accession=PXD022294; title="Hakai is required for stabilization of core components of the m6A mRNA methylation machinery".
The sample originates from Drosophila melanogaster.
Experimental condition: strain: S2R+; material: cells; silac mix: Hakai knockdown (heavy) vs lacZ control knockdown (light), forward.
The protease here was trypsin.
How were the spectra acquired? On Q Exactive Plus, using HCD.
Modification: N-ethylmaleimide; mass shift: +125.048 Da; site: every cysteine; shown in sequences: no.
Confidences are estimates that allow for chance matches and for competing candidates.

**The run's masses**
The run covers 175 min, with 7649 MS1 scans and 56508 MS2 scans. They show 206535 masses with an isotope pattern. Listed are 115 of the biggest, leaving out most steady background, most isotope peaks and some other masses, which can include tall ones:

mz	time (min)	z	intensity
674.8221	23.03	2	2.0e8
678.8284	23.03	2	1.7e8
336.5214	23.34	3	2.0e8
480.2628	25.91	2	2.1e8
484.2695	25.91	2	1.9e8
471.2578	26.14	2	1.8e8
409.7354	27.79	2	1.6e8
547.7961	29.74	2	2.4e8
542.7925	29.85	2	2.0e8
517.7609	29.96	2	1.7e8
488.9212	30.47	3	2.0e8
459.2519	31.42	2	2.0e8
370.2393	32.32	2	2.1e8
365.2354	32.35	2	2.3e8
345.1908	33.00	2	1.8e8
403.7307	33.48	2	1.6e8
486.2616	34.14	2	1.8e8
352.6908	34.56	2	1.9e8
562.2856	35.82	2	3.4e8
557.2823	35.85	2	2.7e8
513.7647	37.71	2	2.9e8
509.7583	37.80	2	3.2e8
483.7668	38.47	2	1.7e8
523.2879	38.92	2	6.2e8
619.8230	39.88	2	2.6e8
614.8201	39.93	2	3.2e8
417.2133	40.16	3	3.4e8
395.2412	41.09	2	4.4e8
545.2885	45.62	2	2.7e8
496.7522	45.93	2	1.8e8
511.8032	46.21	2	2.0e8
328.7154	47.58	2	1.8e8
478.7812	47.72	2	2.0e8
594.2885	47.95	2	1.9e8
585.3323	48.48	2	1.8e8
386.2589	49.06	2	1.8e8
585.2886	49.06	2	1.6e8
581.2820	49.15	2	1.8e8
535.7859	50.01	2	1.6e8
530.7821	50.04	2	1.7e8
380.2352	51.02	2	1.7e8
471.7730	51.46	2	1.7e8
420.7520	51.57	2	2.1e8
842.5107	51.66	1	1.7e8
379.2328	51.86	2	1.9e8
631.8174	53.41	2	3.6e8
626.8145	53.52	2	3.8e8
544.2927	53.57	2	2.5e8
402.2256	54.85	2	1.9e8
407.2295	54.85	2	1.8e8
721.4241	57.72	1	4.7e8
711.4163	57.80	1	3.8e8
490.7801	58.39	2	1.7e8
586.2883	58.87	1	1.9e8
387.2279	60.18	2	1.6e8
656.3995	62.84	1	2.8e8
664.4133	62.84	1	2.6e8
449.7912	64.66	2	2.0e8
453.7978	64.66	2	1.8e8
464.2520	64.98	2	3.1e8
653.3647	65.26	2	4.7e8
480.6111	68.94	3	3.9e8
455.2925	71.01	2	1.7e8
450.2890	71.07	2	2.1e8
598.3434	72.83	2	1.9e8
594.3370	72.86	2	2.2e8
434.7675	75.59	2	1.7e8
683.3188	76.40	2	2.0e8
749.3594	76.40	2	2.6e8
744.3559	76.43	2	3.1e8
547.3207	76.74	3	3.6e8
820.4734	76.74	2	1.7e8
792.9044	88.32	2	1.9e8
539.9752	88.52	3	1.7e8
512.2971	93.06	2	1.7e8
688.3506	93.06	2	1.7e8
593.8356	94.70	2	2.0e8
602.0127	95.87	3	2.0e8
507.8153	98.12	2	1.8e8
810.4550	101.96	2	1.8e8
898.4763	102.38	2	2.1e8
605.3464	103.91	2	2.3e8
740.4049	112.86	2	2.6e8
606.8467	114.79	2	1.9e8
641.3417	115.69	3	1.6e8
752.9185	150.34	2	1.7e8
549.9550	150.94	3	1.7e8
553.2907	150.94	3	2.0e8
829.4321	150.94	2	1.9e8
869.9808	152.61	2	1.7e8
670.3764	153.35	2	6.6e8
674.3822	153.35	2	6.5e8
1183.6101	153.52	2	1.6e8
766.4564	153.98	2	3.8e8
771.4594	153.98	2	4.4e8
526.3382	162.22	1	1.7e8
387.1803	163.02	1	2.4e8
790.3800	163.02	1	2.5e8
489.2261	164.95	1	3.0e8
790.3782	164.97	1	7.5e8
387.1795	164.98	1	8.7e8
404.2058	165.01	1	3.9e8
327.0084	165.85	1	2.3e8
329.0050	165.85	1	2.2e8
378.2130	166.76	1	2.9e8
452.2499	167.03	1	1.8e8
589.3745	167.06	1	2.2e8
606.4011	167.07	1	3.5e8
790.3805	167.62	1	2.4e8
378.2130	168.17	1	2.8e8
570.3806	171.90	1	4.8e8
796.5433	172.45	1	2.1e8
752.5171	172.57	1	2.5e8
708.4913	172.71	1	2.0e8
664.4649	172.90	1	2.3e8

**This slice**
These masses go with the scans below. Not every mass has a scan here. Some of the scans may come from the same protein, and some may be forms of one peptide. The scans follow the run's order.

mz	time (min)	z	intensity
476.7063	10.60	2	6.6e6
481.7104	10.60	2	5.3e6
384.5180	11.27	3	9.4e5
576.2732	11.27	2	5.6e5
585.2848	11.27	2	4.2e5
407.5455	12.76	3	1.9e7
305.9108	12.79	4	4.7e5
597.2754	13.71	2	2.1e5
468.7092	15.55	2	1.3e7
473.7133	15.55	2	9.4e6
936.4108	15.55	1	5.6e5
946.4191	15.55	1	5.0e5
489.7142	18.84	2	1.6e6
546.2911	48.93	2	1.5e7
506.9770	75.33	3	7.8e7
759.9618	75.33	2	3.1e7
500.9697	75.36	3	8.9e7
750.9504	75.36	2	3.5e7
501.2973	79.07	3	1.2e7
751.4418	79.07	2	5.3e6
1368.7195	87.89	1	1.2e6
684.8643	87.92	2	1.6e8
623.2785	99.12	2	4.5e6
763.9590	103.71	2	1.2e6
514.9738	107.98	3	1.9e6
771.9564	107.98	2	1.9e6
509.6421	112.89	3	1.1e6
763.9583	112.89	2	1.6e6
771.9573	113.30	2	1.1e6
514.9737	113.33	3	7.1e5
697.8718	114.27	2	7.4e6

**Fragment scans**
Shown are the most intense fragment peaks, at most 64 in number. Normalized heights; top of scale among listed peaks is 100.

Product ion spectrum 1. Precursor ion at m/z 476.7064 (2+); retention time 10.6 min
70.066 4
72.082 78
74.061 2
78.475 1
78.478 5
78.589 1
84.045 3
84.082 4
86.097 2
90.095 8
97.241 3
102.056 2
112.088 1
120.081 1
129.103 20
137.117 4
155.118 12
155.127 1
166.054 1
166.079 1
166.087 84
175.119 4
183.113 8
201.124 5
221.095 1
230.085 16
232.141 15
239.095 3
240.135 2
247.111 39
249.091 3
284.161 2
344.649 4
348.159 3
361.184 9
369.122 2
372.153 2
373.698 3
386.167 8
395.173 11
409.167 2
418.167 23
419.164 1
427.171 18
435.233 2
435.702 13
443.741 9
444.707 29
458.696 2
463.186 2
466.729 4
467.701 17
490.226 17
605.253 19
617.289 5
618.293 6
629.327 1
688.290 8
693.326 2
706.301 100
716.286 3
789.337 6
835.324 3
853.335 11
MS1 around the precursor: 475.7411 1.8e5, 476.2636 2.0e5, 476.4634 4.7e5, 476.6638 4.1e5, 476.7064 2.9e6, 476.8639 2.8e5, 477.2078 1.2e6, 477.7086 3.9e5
Identified fragments:
y(6)	706.301
V immonium	72.082
b(2)	247.111
p-CH4SO(2+)	444.707
y(7)-H2O(2+)	418.167
y(5)	605.253
y(7)(2+)	427.171
p-H2O(2+)	467.701
y(4)	490.226
y(2)	232.141
y(7)	853.335
y(7)-CH4SO(2+)	395.173
y(3)	361.184
y(6)-H2O	688.290
b(2)-CH4SO	183.113
y(7)-CH4SO	789.337
y(1)	175.119
y(6)-H2O(2+)	344.649
E-H2O immonium	84.045
b(3)	348.159
M[+15.9949]T internal	249.091
y(7)-H2O	835.324
T immonium	74.061
b(3)-CH4SO	284.161
E immonium	102.056
b(4)	463.186
R-NH3 immonium	112.088
M[+15.9949]T-CO internal	221.095
Best hit: VM[+15.9949]TDEEGR
Match confidence: near certain
Other contenders: none found
Source protein: Polyadenylate-binding protein (pAbp, P21187)

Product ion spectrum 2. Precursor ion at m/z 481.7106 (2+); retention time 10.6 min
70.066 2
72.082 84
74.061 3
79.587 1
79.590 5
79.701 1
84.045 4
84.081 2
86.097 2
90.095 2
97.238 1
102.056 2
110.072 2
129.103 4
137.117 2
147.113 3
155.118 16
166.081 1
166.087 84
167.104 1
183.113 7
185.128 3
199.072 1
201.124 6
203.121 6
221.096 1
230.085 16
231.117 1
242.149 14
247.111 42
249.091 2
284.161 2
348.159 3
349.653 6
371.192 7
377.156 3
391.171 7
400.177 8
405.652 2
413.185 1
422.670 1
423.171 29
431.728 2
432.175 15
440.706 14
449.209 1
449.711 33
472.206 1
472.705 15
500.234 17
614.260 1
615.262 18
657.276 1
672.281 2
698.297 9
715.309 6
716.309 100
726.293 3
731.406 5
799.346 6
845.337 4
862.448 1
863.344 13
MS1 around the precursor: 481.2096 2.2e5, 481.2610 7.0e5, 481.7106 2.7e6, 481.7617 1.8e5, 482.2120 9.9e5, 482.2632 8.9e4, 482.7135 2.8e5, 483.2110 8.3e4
Against scan 1, this peptide measures about 10.01 Da heavier. The peaks in common include that scan's b(2) and b(3). Shifted by that mass: that scan's y(1) to 185.128, y(2) to 242.149, y(3) to 371.192, y(4) to 500.234, y(5) to 615.262.
Identified fragments:
y(6)	716.309
V immonium	72.082
b(2)	247.111
p-CH4SO(2+)	449.711
y(7)-H2O(2+)	423.171
y(5)	615.262
y(4)	500.234
p-H2O(2+)	472.705
y(7)(2+)	432.175
y(2)	242.149
y(7)	863.344
y(6)-H2O	698.297
y(7)-CH4SO(2+)	400.177
y(3)	371.192
b(2)-CH4SO	183.113
y(7)-CH4SO	799.346
y(6)-H2O(2+)	349.653
y(7)-H2O	845.337
E-H2O immonium	84.045
y(1)	185.128
b(3)	348.159
T immonium	74.061
M[+15.9949]T internal	249.091
E immonium	102.056
b(3)-CH4SO	284.161
M[+15.9949]T-CO internal	221.096
b(6)-CH4SO	657.276
Best hit: VM[+15.9949]TDEEGR[+10.0083]
Match confidence: near certain
Other contenders: none found
Source protein: Polyadenylate-binding protein (pAbp, P21187)

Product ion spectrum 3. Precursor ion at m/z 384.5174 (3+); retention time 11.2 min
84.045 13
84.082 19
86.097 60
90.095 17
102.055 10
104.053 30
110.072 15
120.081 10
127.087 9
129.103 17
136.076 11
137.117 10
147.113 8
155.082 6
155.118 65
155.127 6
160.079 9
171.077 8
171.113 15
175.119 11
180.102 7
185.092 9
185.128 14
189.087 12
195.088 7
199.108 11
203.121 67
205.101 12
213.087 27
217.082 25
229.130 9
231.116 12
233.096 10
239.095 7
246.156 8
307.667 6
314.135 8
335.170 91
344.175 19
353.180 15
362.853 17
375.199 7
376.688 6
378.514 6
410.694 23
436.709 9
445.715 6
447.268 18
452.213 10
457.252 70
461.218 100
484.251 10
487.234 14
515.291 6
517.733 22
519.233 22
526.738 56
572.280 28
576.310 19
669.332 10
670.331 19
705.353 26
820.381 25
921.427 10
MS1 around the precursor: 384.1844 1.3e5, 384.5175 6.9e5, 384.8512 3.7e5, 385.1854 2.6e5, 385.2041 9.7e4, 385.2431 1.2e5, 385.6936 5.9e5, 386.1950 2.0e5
Identified fragments:
y(8)(2+)	461.218
a(2)	203.121
y(9)(2+)	526.738
M immonium	104.053
y(6)	705.353
y(7)	820.381
y(7)(2+)	410.694
y(9)-H2O(2+)	517.733
y(5)	576.310
K-NH3 immonium	84.082
y(6)-H2O(2+)	344.175
y(4)	447.268
y(1)-H2O	129.103
y(6)(2+)	353.180
E-H2O immonium	84.045
b(2)	231.116
y(8)-H2O(2+)	452.213
E immonium	102.055
y(8)	921.427
y(1)	147.113
p-H2O(3+)	378.514
Best hit: VMTDEEGRSK
Match confidence: near certain
Other contenders: none found
Source protein: Polyadenylate-binding protein (pAbp, P21187)

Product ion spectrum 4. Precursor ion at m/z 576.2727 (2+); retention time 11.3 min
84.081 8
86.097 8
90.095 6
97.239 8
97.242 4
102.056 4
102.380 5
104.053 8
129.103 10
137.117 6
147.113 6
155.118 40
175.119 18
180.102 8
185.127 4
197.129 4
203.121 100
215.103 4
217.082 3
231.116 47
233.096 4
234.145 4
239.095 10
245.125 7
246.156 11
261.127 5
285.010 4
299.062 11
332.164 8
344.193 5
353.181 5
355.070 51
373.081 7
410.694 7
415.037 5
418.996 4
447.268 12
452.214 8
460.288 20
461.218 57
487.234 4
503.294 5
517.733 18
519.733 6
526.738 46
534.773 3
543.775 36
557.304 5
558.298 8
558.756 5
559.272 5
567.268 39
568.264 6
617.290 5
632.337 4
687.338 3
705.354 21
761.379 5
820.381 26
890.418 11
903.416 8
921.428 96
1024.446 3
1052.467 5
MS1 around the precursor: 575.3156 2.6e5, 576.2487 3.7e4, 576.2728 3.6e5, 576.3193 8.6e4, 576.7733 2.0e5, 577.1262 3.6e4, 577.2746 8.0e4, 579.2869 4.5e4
The same neutral mass as scan 3, at another charge and at about the same time. Recurring here: scan 3's y(4), y(6), y(6)(2+), y(7), y(7)(2+), y(8), y(8)(2+) and y(9)(2+).
Identified fragments:
a(2)	203.121
y(8)	921.428
y(8)(2+)	461.218
b(2)	231.116
y(9)(2+)	526.738
p-H2O(2+)	567.268
y(7)	820.381
y(6)	705.354
y(9)-H2O(2+)	517.733
y(4)	447.268
y(1)-H2O	129.103
K-NH3 immonium	84.081
y(8)-H2O(2+)	452.214
y(8)-H2O	903.416
y(5)-H2O	558.298
M immonium	104.053
b(3)	332.164
y(7)(2+)	410.694
y(1)	147.113
y(9)	1052.467
y(6)(2+)	353.181
MT internal	233.096
E immonium	102.056
y(2)	234.145
y(6)-H2O	687.338
TD internal	217.082
Best hit: VMTDEEGRSK
Match confidence: near certain
Other contenders: none found
Source protein: Polyadenylate-binding protein (pAbp, P21187)

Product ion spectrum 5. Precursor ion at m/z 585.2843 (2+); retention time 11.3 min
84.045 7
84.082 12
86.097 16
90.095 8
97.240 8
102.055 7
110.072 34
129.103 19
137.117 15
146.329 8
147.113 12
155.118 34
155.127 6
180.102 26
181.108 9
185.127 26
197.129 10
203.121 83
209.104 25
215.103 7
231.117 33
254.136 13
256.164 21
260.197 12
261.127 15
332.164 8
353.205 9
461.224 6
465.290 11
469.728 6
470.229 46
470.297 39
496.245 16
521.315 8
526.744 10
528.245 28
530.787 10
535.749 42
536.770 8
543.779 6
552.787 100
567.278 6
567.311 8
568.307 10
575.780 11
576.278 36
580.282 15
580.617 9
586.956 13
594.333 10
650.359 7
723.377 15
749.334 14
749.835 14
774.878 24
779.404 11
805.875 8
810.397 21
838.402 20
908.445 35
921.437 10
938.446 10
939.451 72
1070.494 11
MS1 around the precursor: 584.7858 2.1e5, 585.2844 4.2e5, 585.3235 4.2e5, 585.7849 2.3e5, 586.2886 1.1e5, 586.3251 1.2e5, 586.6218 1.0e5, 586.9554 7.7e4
Against scan 4, this peptide measures about 18.02 Da heavier. Recurring here: that scan's b(2) and b(3). Moved by the same mass, divided by the ion's charge: that scan's y(4) to 465.290, y(6) to 723.377, y(7) to 838.402, y(8) to 939.451, y(8)(2+) to 470.229.
Identified fragments:
a(2)	203.121
y(8)	939.451
y(8)(2+)	470.229
y(9)(2+)	535.749
p-H2O(2+)	576.278
b(2)	231.117
y(7)	838.402
y(1)-H2O	137.117
y(6)	723.377
y(4)	465.290
y(9)	1070.494
y(8)-H2O	921.437
y(9)-H2O(2+)	526.744
y(5)	594.333
b(3)	332.164
E immonium	102.055
E-H2O immonium	84.045
y(1)	155.127
y(8)-H2O(2+)	461.224
Best hit: VMTDEEGR[+10.0083]SK[+8.0142]
Match confidence: near certain
Other contenders: none found
Source protein: Polyadenylate-binding protein (pAbp, P21187)

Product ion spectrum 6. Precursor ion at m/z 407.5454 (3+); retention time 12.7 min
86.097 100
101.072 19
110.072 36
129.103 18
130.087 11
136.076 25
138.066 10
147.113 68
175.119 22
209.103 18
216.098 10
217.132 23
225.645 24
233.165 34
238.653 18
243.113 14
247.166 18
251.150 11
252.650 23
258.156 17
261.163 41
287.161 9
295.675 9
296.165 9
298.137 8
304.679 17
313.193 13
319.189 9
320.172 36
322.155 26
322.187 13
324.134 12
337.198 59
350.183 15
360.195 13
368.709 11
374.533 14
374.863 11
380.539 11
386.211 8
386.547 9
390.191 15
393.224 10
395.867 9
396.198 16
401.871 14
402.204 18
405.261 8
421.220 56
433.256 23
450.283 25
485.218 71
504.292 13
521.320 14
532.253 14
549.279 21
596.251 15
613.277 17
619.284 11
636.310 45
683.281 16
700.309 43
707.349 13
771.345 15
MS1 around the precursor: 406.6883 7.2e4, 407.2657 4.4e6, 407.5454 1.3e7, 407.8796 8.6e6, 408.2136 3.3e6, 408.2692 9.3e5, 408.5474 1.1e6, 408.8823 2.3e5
Identified fragments:
L/I immonium	86.097
y(3)	485.218
b(3)	337.198
y(3)-CH4SO	421.220
y(5)-CH4SO	636.310
y(5)	700.309
b(5)(2+)	261.163
H immonium	110.072
b(3)-NH3	320.172
y(2)	322.155
b(4)	450.283
Y immonium	136.076
b(4)(2+)	225.645
b(5)-NH3(2+)	252.650
b(4)-NH3(2+)	217.132
b(4)-NH3	433.256
y(1)	175.119
y(4)-CH4SO	549.279
Q immonium	101.072
AH internal	209.103
p-NH3(3+)+i	402.204
b(6)(2+)	304.679
y(2)-CH4SO	258.156
y(4)	613.277
y(5)-NH3	683.281
y(4)-NH3	596.251
y(6)	771.345
y(3)(2+)	243.113
b(5)	521.320
p-NH3(3+)	401.871
AHL internal	322.187
b(5)-NH3	504.292
y(6)-CH4SO	707.349
b(7)-NH3(2+)	360.195
HL internal	251.150
b(7)(2+)	368.709
SQ internal	216.098
AHLA internal	393.224
b(3)-H2O	319.189
b(6)-NH3(2+)	296.165
b(6)-H2O(2+)	295.675
p-CH4SO(3+)+i	386.547
p-CH4SO(3+)	386.211
Best hit: KAHLASQYM[+15.9949]R
Match confidence: near certain
Other contenders: none found
Source protein: Polyadenylate-binding protein (pAbp, P21187)

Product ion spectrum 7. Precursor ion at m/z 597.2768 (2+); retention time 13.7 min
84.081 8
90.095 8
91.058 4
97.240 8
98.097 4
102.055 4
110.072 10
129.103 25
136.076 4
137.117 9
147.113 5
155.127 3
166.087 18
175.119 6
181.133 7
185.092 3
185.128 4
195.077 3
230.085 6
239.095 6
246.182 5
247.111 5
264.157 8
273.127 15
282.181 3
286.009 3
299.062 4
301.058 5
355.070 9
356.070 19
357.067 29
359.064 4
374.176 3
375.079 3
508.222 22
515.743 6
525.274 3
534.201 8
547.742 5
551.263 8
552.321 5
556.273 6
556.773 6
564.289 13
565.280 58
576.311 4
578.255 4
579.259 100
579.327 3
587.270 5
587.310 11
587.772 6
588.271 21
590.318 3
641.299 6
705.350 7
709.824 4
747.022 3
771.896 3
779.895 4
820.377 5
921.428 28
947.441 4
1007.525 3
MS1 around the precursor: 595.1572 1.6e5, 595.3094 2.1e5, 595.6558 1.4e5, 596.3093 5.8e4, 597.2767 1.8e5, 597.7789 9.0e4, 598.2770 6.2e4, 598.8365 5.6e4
Identified fragments:
p-CH4SO(2+)	565.280
y(8)	921.428
y(1)-H2O	129.103
p-H2O(2+)	588.271
b(2)	273.127
K-NH3 immonium	84.081
y(6)	705.350
y(7)	820.377
y(1)	147.113
a(1)	98.097
y(5)	576.311
E immonium	102.055
b(3)	374.176
Best hit: [+26.0157]-VM[+15.9949]TDEEGRSK
Match confidence: long shot
Other contenders: none found
Source protein: Polyadenylate-binding protein (pAbp, P21187), if the peptide is right

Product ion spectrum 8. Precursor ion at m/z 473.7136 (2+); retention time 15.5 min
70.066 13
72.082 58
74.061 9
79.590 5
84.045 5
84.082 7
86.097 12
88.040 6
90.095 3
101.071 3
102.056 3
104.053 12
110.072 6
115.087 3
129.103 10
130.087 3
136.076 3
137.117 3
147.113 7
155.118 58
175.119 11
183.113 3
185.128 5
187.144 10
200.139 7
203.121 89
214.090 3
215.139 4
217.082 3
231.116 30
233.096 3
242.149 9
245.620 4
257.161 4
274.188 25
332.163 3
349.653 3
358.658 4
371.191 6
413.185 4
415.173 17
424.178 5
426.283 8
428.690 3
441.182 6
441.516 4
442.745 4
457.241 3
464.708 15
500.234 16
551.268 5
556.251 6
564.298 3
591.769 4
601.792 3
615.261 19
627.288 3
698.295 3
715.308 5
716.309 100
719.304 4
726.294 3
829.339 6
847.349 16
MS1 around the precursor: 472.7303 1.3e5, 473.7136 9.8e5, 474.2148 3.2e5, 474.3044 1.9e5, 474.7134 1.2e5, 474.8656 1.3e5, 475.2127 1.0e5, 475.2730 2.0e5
Relative to scan 2, this peptide measures about 15.99 Da lighter. The peaks in common include scan 2's y(1), y(2), y(3), y(4), y(5) and y(6). Shifted by that mass, divided by the ion's charge: scan 2's b(2) to 231.116, b(3) to 332.163, y(7) to 847.349, y(7)(2+) to 424.178.
Identified fragments:
y(6)	716.309
a(2)	203.121
V immonium	72.082
b(2)	231.116
y(5)	615.261
y(7)-H2O(2+)	415.173
y(4)	500.234
y(7)	847.349
p-H2O(2+)	464.708
M immonium	104.053
y(2)	242.149
T immonium	74.061
D immonium	88.040
y(3)	371.191
y(7)-H2O	829.339
E-H2O immonium	84.045
y(1)	185.128
y(7)(2+)	424.178
y(6)(2+)	358.658
TD internal	217.082
E immonium	102.056
MT internal	233.096
y(6)-H2O	698.295
b(3)	332.163
y(6)-H2O(2+)	349.653
Best hit: VMTDEEGR[+10.0083]
Match confidence: near certain
Other contenders: none found
Source protein: Polyadenylate-binding protein (pAbp, P21187)

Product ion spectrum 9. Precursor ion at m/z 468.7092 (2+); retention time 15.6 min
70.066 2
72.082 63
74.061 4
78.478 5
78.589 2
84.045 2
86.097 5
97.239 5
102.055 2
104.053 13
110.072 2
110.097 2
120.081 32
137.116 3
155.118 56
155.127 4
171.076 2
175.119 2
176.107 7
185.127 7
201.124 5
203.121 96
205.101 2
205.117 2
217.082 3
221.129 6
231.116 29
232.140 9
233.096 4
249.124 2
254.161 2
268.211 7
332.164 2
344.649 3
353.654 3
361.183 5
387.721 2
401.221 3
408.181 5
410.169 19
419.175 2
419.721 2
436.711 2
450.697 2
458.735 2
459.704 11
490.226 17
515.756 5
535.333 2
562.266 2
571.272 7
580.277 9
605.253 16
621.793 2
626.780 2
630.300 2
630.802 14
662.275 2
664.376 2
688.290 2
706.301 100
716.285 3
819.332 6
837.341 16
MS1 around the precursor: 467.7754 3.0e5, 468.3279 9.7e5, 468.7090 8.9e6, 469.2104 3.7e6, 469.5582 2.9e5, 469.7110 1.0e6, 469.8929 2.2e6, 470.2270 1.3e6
Against scan 8, the neutral mass is about 10.01 Da lighter. Shared peaks include scan 8's b(2) and b(3). Shifted by that mass: that scan's y(1) to 175.119, y(2) to 232.140, y(3) to 361.183, y(4) to 490.226, y(5) to 605.253.
Identified fragments:
y(6)	706.301
a(2)	203.121
V immonium	72.082
b(2)	231.116
y(7)-H2O(2+)	410.169
y(4)	490.226
y(5)	605.253
y(7)	837.341
M immonium	104.053
p-H2O(2+)	459.704
y(2)	232.140
y(7)-H2O	819.332
y(3)	361.183
MT internal	233.096
T immonium	74.061
y(6)(2+)	353.654
TD internal	217.082
y(6)-H2O(2+)	344.649
y(1)	175.119
E-H2O immonium	84.045
y(6)-H2O	688.290
y(7)(2+)	419.175
E immonium	102.055
MT-CO internal	205.101
b(3)	332.164
Best hit: VMTDEEGR
Match confidence: near certain
Other contenders: none found
Source protein: Polyadenylate-binding protein (pAbp, P21187)

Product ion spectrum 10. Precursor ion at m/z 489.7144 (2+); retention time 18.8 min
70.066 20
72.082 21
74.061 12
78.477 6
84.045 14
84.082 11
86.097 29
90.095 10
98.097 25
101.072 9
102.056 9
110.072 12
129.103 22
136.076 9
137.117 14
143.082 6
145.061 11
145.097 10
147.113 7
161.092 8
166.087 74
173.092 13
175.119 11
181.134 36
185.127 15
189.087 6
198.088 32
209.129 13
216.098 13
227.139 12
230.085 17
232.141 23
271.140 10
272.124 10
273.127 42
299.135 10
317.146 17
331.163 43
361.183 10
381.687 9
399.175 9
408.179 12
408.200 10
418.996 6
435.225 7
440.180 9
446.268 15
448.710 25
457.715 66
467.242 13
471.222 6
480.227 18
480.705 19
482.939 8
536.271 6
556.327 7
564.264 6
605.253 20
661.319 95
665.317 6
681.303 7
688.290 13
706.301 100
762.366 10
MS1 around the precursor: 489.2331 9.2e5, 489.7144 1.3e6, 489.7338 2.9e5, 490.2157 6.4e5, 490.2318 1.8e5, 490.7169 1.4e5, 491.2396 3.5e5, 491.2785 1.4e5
Relative to scan 1, this peptide measures about 26.02 Da heavier. Recurring here: that scan's y(1), y(2), y(3), y(5) and y(6). Shifted by that mass: scan 1's b(2) to 273.127.
Identified fragments:
y(6)	706.301
p-CH4SO(2+)	457.715
b(2)	273.127
a(1)	98.097
y(2)	232.141
V immonium	72.082
y(5)	605.253
p-H2O(2+)	480.705
E-H2O immonium	84.045
y(6)-H2O	688.290
b(2)-CH4SO	209.129
T immonium	74.061
y(1)	175.119
y(3)	361.183
E immonium	102.056
Best hit: [+26.0157]-VM[+15.9949]TDEEGR
Match confidence: likely
Other contenders: none found
Source protein: Polyadenylate-binding protein (pAbp, P21187), if the peptide is right

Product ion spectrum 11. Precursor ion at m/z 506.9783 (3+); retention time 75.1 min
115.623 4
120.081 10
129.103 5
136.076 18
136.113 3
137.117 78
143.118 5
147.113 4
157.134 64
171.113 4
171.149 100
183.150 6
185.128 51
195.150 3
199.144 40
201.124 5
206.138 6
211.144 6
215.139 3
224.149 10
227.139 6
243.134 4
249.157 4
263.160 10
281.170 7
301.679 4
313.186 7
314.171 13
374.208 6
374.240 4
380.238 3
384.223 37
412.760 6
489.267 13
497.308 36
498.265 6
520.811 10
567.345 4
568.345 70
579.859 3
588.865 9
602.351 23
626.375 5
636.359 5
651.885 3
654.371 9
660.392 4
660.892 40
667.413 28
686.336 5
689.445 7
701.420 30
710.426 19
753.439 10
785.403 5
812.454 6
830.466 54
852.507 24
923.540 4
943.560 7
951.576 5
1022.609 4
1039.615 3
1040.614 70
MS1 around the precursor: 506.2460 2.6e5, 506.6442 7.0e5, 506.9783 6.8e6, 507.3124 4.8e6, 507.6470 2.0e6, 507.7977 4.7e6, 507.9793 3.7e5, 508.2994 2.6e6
Identified fragments:
a(2)	171.149
y(5)	568.345
y(9)	1040.614
y(1)	185.128
b(2)	199.144
y(12)(2+)	660.892
y(3)	384.223
y(4)	497.308
y(13)-H2O(2+)	701.420
y(6)	667.413
b(8)	852.507
y(13)(2+)	710.426
Y immonium	136.076
y(9)(2+)	520.811
GSK[+8.0142]-H2O internal	263.160
SK[+8.0142] internal	224.149
y(10)(2+)	588.865
y(2)	313.186
GSK[+8.0142] internal	281.170
y(8)	943.560
b(7)	689.445
PL-CO internal	183.150
PL internal	211.144
PLY internal	374.208
SK[+8.0142]-H2O internal	206.138
VA-CO internal	143.118
b(9)	951.576
VA internal	171.113
b(10)	1022.609
y(4)(2+)	249.157
VGSK[+8.0142] internal	380.238
y(12)-H2O(2+)	651.885
Best hit: VVGSK[+8.0142]PLYVALAQR[+10.0083]
Match confidence: near certain
Other contenders: none found
Source protein: Polyadenylate-binding protein (pAbp, P21187)

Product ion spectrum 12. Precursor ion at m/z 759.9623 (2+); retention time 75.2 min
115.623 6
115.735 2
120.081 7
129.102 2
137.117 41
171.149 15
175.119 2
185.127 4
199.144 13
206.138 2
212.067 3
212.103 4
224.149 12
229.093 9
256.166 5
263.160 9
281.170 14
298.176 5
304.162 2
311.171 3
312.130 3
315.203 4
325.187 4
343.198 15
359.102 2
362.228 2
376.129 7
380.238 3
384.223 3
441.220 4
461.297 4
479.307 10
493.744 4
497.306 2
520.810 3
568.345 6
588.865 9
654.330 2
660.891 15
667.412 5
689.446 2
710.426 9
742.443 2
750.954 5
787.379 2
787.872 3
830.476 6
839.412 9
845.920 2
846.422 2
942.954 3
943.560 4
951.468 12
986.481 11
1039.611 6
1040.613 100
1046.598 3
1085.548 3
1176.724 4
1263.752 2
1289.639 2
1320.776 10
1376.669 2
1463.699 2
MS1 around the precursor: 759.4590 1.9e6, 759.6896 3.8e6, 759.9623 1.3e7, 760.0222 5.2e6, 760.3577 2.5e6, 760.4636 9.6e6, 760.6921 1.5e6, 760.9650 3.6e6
The same neutral mass as scan 11, at another charge and at about the same time. Shared peaks include that scan's y(5), y(6), y(8), y(9), y(9)(2+), y(10)(2+), y(12)(2+) and y(13)(2+).
Identified fragments:
y(9)	1040.613
y(12)(2+)	660.891
a(2)	171.149
b(4)	343.198
GSK[+8.0142] internal	281.170
b(2)	199.144
SK[+8.0142] internal	224.149
y(12)	1320.776
b(5)	479.307
GSK[+8.0142]-H2O internal	263.160
y(13)(2+)	710.426
y(10)(2+)	588.865
y(5)	568.345
y(7)	830.476
p-H2O(2+)	750.954
y(6)	667.412
b(3)	256.166
b(4)-H2O	325.187
y(10)	1176.724
y(1)	185.127
a(4)	315.203
y(8)	943.560
b(5)-H2O	461.297
VGSK[+8.0142] internal	380.238
y(3)	384.223
y(9)(2+)	520.810
SK[+8.0142]-H2O internal	206.138
y(4)	497.306
b(7)	689.446
y(11)	1263.752
Best hit: VVGSK[+8.0142]PLYVALAQR[+10.0083]
Match confidence: near certain
Other contenders: none found
Source protein: Polyadenylate-binding protein (pAbp, P21187)

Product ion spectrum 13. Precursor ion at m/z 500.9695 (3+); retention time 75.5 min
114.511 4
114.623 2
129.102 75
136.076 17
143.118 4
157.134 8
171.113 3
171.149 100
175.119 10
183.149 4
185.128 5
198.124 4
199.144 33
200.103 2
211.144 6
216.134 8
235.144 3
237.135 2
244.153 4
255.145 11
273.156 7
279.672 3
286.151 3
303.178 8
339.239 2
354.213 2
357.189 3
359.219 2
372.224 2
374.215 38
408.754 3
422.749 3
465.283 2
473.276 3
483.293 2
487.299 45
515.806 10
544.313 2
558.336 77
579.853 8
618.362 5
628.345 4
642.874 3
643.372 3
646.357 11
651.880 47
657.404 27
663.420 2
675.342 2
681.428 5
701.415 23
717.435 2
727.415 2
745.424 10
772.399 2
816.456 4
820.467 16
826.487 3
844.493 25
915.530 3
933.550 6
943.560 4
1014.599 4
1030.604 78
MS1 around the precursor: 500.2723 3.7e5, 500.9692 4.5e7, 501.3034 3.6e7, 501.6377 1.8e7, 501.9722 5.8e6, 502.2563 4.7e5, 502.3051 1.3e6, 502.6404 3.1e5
Compared with scan 12, the neutral mass is about 18.02 Da lighter. The peaks in common include scan 12's b(2). Moved by the same mass, divided by the ion's charge: scan 12's y(10)(2+) to 579.853, y(12)(2+) to 651.880, y(13)(2+) to 701.415.
Identified fragments:
a(2)	171.149
y(9)	1030.604
y(5)	558.336
y(12)(2+)	651.880
y(4)	487.299
y(3)	374.215
b(2)	199.144
y(6)	657.404
b(8)	844.493
y(13)(2+)	701.415
Y immonium	136.076
y(7)	820.467
GSK-H2O internal	255.145
y(1)	175.119
y(9)(2+)	515.806
SK internal	216.134
y(10)(2+)	579.853
y(2)	303.178
AL-CO internal	157.134
GSK internal	273.156
y(8)	933.550
PL internal	211.144
b(7)	681.428
AL internal	185.128
b(9)	943.560
b(10)	1014.599
PL-CO internal	183.149
SK-H2O internal	198.124
y(4)(2+)	244.153
VA-CO internal	143.118
y(2)-NH3	286.151
PLYV internal	473.276
VA internal	171.113
y(12)-NH3(2+)	643.372
b(8)(2+)	422.749
b(8)-H2O	826.487
y(5)(2+)	279.672
y(12)-H2O(2+)	642.874
y(3)-NH3	357.189
PLYVA internal	544.313
AQ internal	200.103
KPL internal	339.239
b(7)-H2O	663.420
VGSK internal	372.224
Best hit: VVGSKPLYVALAQR
Match confidence: near certain
Other contenders: none found
Source protein: Polyadenylate-binding protein (pAbp, P21187)

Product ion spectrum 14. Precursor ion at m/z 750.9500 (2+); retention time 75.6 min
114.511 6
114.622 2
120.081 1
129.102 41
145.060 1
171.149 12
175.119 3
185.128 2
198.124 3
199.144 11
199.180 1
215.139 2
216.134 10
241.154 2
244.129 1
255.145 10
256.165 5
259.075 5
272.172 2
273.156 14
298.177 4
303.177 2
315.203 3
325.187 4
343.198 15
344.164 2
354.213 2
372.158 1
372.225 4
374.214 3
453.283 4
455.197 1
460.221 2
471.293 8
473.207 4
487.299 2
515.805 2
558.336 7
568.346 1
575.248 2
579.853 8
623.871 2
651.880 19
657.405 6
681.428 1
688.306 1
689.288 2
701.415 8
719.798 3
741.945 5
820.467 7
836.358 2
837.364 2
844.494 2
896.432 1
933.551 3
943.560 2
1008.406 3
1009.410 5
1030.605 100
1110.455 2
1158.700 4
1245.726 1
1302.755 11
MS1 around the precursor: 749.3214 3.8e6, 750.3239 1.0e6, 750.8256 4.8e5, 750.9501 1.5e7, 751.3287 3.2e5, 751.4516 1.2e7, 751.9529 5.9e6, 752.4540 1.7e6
Same neutral mass as scan 13, at another charge and at about the same time. The peaks in common include that scan's y(6), y(7), y(8), y(9), y(9)(2+), y(10)(2+), y(12)(2+) and y(13)(2+).
Identified fragments:
y(9)	1030.605
y(12)(2+)	651.880
b(4)	343.198
GSK internal	273.156
a(2)	171.149
b(2)	199.144
y(12)	1302.755
SK internal	216.134
GSK-H2O internal	255.145
b(5)	471.293
y(13)(2+)	701.415
y(10)(2+)	579.853
y(5)	558.336
y(7)	820.467
y(6)	657.405
b(3)	256.165
p-H2O(2+)	741.945
b(4)-H2O	325.187
b(5)-H2O	453.283
y(10)	1158.700
VGSK internal	372.225
y(1)	175.119
a(4)	315.203
y(8)	933.551
y(3)	374.214
SK-H2O internal	198.124
y(4)	487.299
y(9)(2+)	515.805
b(8)	844.494
AL internal	185.128
b(9)	943.560
y(2)	303.177
b(6)	568.346
y(11)	1245.726
VGS internal	244.129
GS internal	145.060
b(7)	681.428
Best hit: VVGSKPLYVALAQR
Match confidence: near certain
Other contenders: none found
Source protein: Polyadenylate-binding protein (pAbp, P21187)

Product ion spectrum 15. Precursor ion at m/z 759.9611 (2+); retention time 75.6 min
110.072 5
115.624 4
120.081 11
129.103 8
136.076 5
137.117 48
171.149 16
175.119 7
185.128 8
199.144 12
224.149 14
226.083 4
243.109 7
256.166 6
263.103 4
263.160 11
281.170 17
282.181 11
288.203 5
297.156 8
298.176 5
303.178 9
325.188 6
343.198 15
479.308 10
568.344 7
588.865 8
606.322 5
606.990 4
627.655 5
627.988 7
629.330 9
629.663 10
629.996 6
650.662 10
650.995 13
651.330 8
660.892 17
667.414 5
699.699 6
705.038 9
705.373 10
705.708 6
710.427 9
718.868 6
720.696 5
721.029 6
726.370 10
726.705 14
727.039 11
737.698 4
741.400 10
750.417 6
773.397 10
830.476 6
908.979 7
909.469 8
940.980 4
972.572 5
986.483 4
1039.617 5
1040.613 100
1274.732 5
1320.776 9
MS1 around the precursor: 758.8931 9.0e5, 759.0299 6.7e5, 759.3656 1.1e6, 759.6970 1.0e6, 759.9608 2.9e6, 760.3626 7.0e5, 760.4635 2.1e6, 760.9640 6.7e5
Same precursor as scan 12 and at about the same time. Recurring here: scan 12's y(5), y(6), y(7), y(9), y(10)(2+), y(12), y(12)(2+) and y(13)(2+).
Identified fragments:
y(9)	1040.613
GSK[+8.0142] internal	281.170
y(12)(2+)	660.892
a(2)	171.149
b(4)	343.198
b(2)	199.144
GSK[+8.0142]-H2O internal	263.160
b(5)	479.308
y(13)(2+)	710.427
y(12)	1320.776
y(1)	185.128
y(10)(2+)	588.865
y(5)	568.344
b(4)-H2O	325.188
y(7)	830.476
b(3)	256.166
y(6)	667.414
Y immonium	136.076
Best hit: VVGSK[+8.0142]PLYVALAQR[+10.0083]
Match confidence: near certain
Other contenders: none found
Source protein: Polyadenylate-binding protein (pAbp, P21187)

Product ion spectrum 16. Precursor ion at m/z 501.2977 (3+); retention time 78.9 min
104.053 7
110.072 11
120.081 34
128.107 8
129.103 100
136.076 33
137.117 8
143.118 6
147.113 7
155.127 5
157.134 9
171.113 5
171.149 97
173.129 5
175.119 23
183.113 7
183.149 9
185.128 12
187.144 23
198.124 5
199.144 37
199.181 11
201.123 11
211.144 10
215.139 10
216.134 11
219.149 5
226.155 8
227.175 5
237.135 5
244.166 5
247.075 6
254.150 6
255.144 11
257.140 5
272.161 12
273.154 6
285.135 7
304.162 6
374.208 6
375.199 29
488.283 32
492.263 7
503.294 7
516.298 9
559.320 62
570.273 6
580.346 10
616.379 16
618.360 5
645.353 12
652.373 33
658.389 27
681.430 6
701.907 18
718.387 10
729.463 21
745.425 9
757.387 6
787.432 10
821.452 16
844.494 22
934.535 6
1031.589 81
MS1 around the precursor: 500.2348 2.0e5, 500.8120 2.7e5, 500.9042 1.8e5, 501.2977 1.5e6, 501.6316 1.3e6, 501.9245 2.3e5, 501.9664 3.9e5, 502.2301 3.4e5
Against scan 13, this peptide measures about 0.98 Da heavier. The peaks in common include that scan's b(2), b(7), b(8) and y(1). Shifted by that mass: scan 13's y(2) to 304.162, y(3) to 375.199, y(4) to 488.283, y(5) to 559.320, y(6) to 658.389.
Identified fragments:
a(2)	171.149
y(9)	1031.589
y(5)	559.320
b(2)	199.144
Y immonium	136.076
y(12)(2+)	652.373
y(4)	488.283
y(3)	375.199
y(6)	658.389
y(1)	175.119
b(8)	844.494
y(13)(2+)	701.907
y(7)	821.452
AL internal	185.128
SK internal	216.134
GSK-H2O internal	255.144
y(10)(2+)	580.346
PL internal	211.144
PL-CO internal	183.149
y(9)(2+)	516.298
AL-CO internal	157.134
KP internal	226.155
y(2)	304.162
y(8)	934.535
VA-CO internal	143.118
PLY internal	374.208
GSK internal	273.154
b(7)	681.430
VA internal	171.113
SK-H2O internal	198.124
Best hit: VVGSKPLYVALAQ[+0.9840]R
Match confidence: near certain
Other contenders: none found
Source protein: Polyadenylate-binding protein (pAbp, P21187)

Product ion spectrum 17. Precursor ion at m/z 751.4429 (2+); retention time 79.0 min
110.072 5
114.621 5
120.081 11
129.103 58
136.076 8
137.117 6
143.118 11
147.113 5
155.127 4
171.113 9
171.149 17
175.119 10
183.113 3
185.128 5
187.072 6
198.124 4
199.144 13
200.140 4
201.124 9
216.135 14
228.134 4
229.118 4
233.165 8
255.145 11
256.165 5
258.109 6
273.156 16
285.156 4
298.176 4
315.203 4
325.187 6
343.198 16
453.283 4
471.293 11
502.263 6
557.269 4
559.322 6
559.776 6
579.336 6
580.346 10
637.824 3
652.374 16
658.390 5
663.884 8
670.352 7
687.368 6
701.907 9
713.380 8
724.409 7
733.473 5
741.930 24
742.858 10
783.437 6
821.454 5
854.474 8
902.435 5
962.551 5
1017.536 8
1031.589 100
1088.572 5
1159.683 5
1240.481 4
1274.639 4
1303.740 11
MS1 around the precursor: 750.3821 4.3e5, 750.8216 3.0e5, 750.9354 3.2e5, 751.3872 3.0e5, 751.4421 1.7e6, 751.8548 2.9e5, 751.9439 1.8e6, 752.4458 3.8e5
The same neutral mass as scan 16, in a different charge state and at about the same time. The peaks in common include that scan's y(1), y(5), y(6), y(7), y(9), y(10)(2+), y(12)(2+) and y(13)(2+).
Identified fragments:
y(9)	1031.589
a(2)	171.149
y(12)(2+)	652.374
GSK internal	273.156
b(4)	343.198
SK internal	216.135
b(2)	199.144
GSK-H2O internal	255.145
VA-CO internal	143.118
b(5)	471.293
y(12)	1303.740
y(1)	175.119
y(10)(2+)	580.346
y(13)(2+)	701.907
VA internal	171.113
Y immonium	136.076
y(5)	559.322
b(4)-H2O	325.187
b(3)	256.165
y(6)	658.390
y(7)	821.454
AL internal	185.128
y(10)	1159.683
a(4)	315.203
b(5)-H2O	453.283
SK-H2O internal	198.124
Best hit: VVGSKPLYVALAQ[+0.9840]R
Match confidence: very likely
Other contenders: none found
Source protein: Polyadenylate-binding protein (pAbp, P21187)

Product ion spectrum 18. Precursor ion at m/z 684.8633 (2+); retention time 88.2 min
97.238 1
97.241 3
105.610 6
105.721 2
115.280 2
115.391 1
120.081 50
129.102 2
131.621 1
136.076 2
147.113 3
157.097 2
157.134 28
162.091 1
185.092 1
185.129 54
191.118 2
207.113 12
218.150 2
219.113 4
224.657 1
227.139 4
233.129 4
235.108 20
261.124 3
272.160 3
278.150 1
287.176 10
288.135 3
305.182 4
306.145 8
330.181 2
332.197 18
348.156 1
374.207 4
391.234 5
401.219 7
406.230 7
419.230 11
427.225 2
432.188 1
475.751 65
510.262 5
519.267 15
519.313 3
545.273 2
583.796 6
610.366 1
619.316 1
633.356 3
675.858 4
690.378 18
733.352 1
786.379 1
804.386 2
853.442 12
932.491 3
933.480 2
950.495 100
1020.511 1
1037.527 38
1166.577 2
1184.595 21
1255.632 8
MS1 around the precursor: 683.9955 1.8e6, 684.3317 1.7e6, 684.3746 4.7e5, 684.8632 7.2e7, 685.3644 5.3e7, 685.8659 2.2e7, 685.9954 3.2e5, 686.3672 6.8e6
Identified fragments:
y(9)	950.495
y(9)(2+)	475.751
b(2)	185.129
F immonium	120.081
y(10)	1037.527
a(2)	157.134
y(11)	1184.595
FS internal	235.108
b(3)	332.197
y(7)	690.378
y(10)(2+)	519.267
y(8)	853.442
FS-CO internal	207.113
b(4)	419.230
AFS internal	306.145
y(12)	1255.632
y(4)	406.230
b(4)-H2O	401.219
y(11)-H2O(2+)	583.796
y(10)-H2O(2+)	510.262
a(4)	391.234
y(3)	305.182
AF internal	219.113
p-H2O(2+)	675.858
PY-CO internal	233.129
y(6)	633.356
y(5)	519.313
PY internal	261.124
AFS-H2O internal	288.135
y(9)-H2O	932.491
y(1)	147.113
y(1)-H2O	129.102
AF-CO internal	191.118
y(8)(2+)	427.225
y(11)-H2O	1166.577
Y immonium	136.076
y(2)	218.150
PYGNI internal	545.273
SP-CO internal	157.097
y(12)-H2O(2+)	619.316
SP internal	185.092
SPY internal	348.156
PYGN internal	432.188
Best hit: IAFSPYGNITSAK
Match confidence: near certain
Other contenders: none found
Source protein: Polyadenylate-binding protein (pAbp, P21187)

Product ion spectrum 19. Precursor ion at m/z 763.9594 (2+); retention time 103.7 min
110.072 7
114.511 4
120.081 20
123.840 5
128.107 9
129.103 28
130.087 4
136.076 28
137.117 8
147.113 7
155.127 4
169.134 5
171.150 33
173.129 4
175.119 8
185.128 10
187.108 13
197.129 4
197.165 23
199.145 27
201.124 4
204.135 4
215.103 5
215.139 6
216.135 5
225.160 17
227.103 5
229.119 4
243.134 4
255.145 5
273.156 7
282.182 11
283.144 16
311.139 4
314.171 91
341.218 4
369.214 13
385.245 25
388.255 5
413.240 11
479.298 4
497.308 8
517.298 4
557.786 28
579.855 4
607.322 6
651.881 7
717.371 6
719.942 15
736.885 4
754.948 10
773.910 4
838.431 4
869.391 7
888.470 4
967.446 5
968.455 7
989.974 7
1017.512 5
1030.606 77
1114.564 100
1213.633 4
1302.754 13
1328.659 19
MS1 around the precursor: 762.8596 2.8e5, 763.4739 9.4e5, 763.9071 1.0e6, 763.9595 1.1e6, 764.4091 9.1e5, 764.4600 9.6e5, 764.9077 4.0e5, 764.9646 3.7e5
Identified fragments:
y(9)	1030.606
Y immonium	136.076
a(2)	197.165
b(2)	225.160
b(4)	369.214
y(12)	1302.754
b(3)	282.182
p-H2O(2+)	754.948
y(1)	175.119
b(5)	497.308
GSK internal	273.156
y(12)(2+)	651.881
GSK-H2O internal	255.145
y(10)(2+)	579.855
b(5)-H2O	479.298
a(4)	341.218
Best hit: [+26.0157]-VVGSKPLYVALAQR
Match confidence: long shot
Other contenders: none found
Source protein: Polyadenylate-binding protein (pAbp, P21187), if the peptide is right

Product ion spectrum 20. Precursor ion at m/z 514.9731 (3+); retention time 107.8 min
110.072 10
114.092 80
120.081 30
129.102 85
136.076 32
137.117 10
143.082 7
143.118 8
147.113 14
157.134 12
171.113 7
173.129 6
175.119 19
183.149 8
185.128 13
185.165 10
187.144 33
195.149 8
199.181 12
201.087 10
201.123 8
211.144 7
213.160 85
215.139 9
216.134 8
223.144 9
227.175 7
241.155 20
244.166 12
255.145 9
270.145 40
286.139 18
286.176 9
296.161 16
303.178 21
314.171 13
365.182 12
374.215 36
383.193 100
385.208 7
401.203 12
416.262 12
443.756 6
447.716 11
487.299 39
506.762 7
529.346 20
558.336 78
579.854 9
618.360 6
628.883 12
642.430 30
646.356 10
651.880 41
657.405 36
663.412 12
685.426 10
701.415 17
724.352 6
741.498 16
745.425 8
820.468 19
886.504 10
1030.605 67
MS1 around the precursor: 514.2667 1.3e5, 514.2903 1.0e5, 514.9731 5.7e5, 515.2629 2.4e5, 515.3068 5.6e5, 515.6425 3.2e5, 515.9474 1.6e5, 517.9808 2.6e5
Compared with scan 13, the neutral mass is about 42.01 Da heavier. The peaks in common include scan 13's y(4), y(5), y(6), y(7), y(9), y(10)(2+), y(12)(2+) and y(13)(2+). Shifted by that mass, divided by the ion's charge: scan 13's b(2) to 241.155, b(8) to 886.504, b(8)(2+) to 443.756.
Identified fragments:
a(2)	213.160
a(1)	114.092
y(5)	558.336
y(9)	1030.605
y(12)(2+)	651.880
y(4)	487.299
y(3)	374.215
y(6)	657.405
Y immonium	136.076
y(2)	303.178
b(2)	241.155
y(7)	820.468
y(1)	175.119
y(13)(2+)	701.415
AL internal	185.128
AL-CO internal	157.134
b(8)	886.504
b(2)-H2O	223.144
y(10)(2+)	579.854
SK internal	216.134
VA-CO internal	143.118
PL-CO internal	183.149
b(4)	385.208
VA internal	171.113
PL internal	211.144
b(8)(2+)	443.756
Best hit: [+42.0106]-VVGSKPLYVALAQR
Match confidence: very likely
Other contenders: none found
Source protein: Polyadenylate-binding protein (pAbp, P21187)

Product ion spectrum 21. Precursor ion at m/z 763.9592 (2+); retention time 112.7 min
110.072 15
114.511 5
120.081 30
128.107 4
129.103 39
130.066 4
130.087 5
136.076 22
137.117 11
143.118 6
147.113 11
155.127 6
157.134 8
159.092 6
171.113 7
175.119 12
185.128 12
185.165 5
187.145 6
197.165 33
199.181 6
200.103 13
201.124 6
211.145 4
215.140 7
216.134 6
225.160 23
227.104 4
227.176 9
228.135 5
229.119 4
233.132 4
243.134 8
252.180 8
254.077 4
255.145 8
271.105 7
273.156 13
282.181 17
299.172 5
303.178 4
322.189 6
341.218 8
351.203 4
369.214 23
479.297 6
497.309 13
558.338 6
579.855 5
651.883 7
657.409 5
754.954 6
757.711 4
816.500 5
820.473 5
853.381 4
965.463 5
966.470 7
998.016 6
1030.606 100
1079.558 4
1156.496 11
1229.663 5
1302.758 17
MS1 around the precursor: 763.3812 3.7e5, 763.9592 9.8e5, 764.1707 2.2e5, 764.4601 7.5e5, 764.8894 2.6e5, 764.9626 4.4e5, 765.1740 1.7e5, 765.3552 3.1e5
Relative to scan 13, the neutral mass is about 26.02 Da heavier. Shared peaks include that scan's y(1), y(2), y(5), y(6), y(7), y(9), y(10)(2+) and y(12)(2+). Moved by the same mass: scan 13's b(2) to 225.160.
Identified fragments:
y(9)	1030.606
a(2)	197.165
b(2)	225.160
b(4)	369.214
Y immonium	136.076
y(12)	1302.758
b(3)	282.181
AQ internal	200.103
GSK internal	273.156
b(5)	497.309
AL internal	185.128
y(1)	175.119
AL-CO internal	157.134
a(4)	341.218
GSK-H2O internal	255.145
VA internal	171.113
y(12)(2+)	651.883
SK internal	216.134
b(5)-H2O	479.297
y(5)	558.338
VA-CO internal	143.118
p-H2O(2+)	754.954
y(6)	657.409
y(7)	820.473
y(10)(2+)	579.855
y(2)	303.178
b(4)-H2O	351.203
PL internal	211.145
Best hit: [+26.0157]-VVGSKPLYVALAQR
Match confidence: very likely
Other contenders: none found
Source protein: Polyadenylate-binding protein (pAbp, P21187)

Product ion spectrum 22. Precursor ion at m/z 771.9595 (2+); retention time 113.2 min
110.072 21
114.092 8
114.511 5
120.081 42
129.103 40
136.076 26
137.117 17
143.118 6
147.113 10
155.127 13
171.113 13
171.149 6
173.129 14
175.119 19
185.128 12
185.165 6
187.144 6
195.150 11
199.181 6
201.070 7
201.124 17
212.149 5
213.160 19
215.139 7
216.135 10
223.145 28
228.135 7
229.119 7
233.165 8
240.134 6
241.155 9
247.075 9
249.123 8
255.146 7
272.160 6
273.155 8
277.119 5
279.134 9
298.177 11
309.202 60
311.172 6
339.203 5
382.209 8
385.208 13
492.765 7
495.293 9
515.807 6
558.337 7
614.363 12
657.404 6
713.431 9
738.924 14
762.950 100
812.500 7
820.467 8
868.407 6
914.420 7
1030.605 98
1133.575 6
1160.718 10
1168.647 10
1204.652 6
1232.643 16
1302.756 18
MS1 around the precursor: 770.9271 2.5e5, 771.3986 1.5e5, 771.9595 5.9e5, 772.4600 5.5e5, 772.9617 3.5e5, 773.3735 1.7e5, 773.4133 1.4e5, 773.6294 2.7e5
Same neutral mass as scan 20, at another charge, but 5 min later. Recurring here: that scan's b(2), b(4), y(1), y(5), y(6), y(7) and y(9).
Identified fragments:
p-H2O(2+)	762.950
y(9)	1030.605
b(2)-H2O	223.145
Y immonium	136.076
a(2)	213.160
y(1)	175.119
y(12)	1302.756
VA internal	171.113
b(4)	385.208
y(11)-H2O(2+)	614.363
AL internal	185.128
b(3)	298.177
SK internal	216.135
b(5)-H2O	495.293
b(2)	241.155
a(1)	114.092
y(7)	820.467
GSK internal	273.155
y(5)	558.337
GSK-H2O internal	255.146
y(9)(2+)	515.807
y(6)	657.404
VA-CO internal	143.118
Best hit: [+42.0106]-VVGSKPLYVALAQR
Match confidence: very likely
Other contenders: none found
Source protein: Polyadenylate-binding protein (pAbp, P21187)

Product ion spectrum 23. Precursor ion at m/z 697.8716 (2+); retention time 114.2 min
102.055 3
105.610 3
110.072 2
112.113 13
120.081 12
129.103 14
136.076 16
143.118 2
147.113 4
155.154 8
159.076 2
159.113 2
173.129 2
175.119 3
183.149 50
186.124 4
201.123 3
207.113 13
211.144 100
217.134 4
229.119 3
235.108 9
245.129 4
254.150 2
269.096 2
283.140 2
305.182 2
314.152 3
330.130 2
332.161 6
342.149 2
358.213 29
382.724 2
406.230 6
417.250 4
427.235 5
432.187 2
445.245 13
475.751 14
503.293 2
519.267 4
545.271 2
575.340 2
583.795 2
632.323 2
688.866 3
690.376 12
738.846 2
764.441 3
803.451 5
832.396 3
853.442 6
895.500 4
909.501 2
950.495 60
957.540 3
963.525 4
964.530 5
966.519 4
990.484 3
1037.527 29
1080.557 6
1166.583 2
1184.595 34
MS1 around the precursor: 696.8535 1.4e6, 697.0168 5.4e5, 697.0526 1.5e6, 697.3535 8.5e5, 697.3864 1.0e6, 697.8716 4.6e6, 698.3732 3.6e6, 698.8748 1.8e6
Relative to scan 18, the neutral mass is about 26.02 Da heavier. Recurring here: that scan's y(4), y(7), y(8), y(9), y(9)(2+), y(10), y(10)(2+) and y(11). Shifted by that mass: scan 18's b(2) to 211.144, b(3) to 358.213, b(4) to 445.245.
Identified fragments:
b(2)	211.144
y(9)	950.495
a(2)	183.149
y(11)	1184.595
y(10)	1037.527
b(3)	358.213
Y immonium	136.076
y(1)-H2O	129.103
y(9)(2+)	475.751
b(4)	445.245
a(1)	112.113
FS-CO internal	207.113
F immonium	120.081
y(7)	690.376
FS internal	235.108
FSP internal	332.161
y(8)	853.442
y(4)	406.230
b(4)-H2O	427.235
a(4)	417.250
y(10)(2+)	519.267
y(1)	147.113
FSP-H2O internal	314.152
y(2)-NH3	201.123
p-H2O(2+)	688.866
y(3)	305.182
y(11)-H2O	1166.583
SA internal	159.076
y(11)-H2O(2+)	583.795
PYGNI internal	545.271
PYGN internal	432.187
Best hit: [+26.0157]-IAFSPYGNITSAK
Match confidence: very likely
Other contenders: none found
Source protein: Polyadenylate-binding protein (pAbp, P21187)

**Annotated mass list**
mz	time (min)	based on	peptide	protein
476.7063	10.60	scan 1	VM[+15.9949]TDEEGR	pAbp
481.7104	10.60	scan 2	VM[+15.9949]TDEEGR[+10.0083]	pAbp
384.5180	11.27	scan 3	VMTDEEGRSK	pAbp
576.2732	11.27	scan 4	VMTDEEGRSK	pAbp
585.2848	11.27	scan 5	VMTDEEGR[+10.0083]SK[+8.0142]	pAbp
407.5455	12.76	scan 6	KAHLASQYM[+15.9949]R	pAbp
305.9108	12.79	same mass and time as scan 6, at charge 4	KAHLASQYM[+15.9949]R	pAbp
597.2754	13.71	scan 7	[+26.0157]-VM[+15.9949]TDEEGRSK (only a guess)	pAbp, if the peptide is right
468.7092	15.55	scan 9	VMTDEEGR	pAbp
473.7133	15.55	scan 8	VMTDEEGR[+10.0083]	pAbp
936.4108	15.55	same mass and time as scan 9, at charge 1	VMTDEEGR	pAbp
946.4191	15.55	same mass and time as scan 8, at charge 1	VMTDEEGR[+10.0083]	pAbp
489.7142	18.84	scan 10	[+26.0157]-VM[+15.9949]TDEEGR (uncertain)	pAbp, if the peptide is right
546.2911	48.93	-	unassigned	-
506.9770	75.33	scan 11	VVGSK[+8.0142]PLYVALAQR[+10.0083]	pAbp
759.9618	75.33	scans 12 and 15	VVGSK[+8.0142]PLYVALAQR[+10.0083]	pAbp
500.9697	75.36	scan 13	VVGSKPLYVALAQR	pAbp
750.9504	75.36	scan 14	VVGSKPLYVALAQR	pAbp
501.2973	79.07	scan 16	VVGSKPLYVALAQ[+0.9840]R	pAbp
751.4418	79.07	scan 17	VVGSKPLYVALAQ[+0.9840]R	pAbp
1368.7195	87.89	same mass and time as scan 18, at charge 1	IAFSPYGNITSAK	pAbp
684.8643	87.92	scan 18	IAFSPYGNITSAK	pAbp
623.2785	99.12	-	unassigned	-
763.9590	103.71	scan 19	[+26.0157]-VVGSKPLYVALAQR (only a guess)	pAbp, if the peptide is right
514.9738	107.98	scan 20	[+42.0106]-VVGSKPLYVALAQR	pAbp
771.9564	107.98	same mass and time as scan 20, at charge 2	[+42.0106]-VVGSKPLYVALAQR	pAbp
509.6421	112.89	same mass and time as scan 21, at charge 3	[+26.0157]-VVGSKPLYVALAQR	pAbp
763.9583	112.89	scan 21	[+26.0157]-VVGSKPLYVALAQR	pAbp
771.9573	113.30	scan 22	[+42.0106]-VVGSKPLYVALAQR	pAbp
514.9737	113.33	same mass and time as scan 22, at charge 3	[+42.0106]-VVGSKPLYVALAQR	pAbp
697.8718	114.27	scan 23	[+26.0157]-IAFSPYGNITSAK	pAbp

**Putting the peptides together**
- Scans 1, 2, 3, 4, 5, 6, 8, 9, 11, 12, 13, 14, 15, 16, 17, 18, 20, 21, 22 and 23: 5 peptides of Polyadenylate-binding protein (pAbp, P21187). These scans cover residues 305-327, 351-364 and 369-378 of its 634 residues. Scans 7, 10 and 19 may belong here too.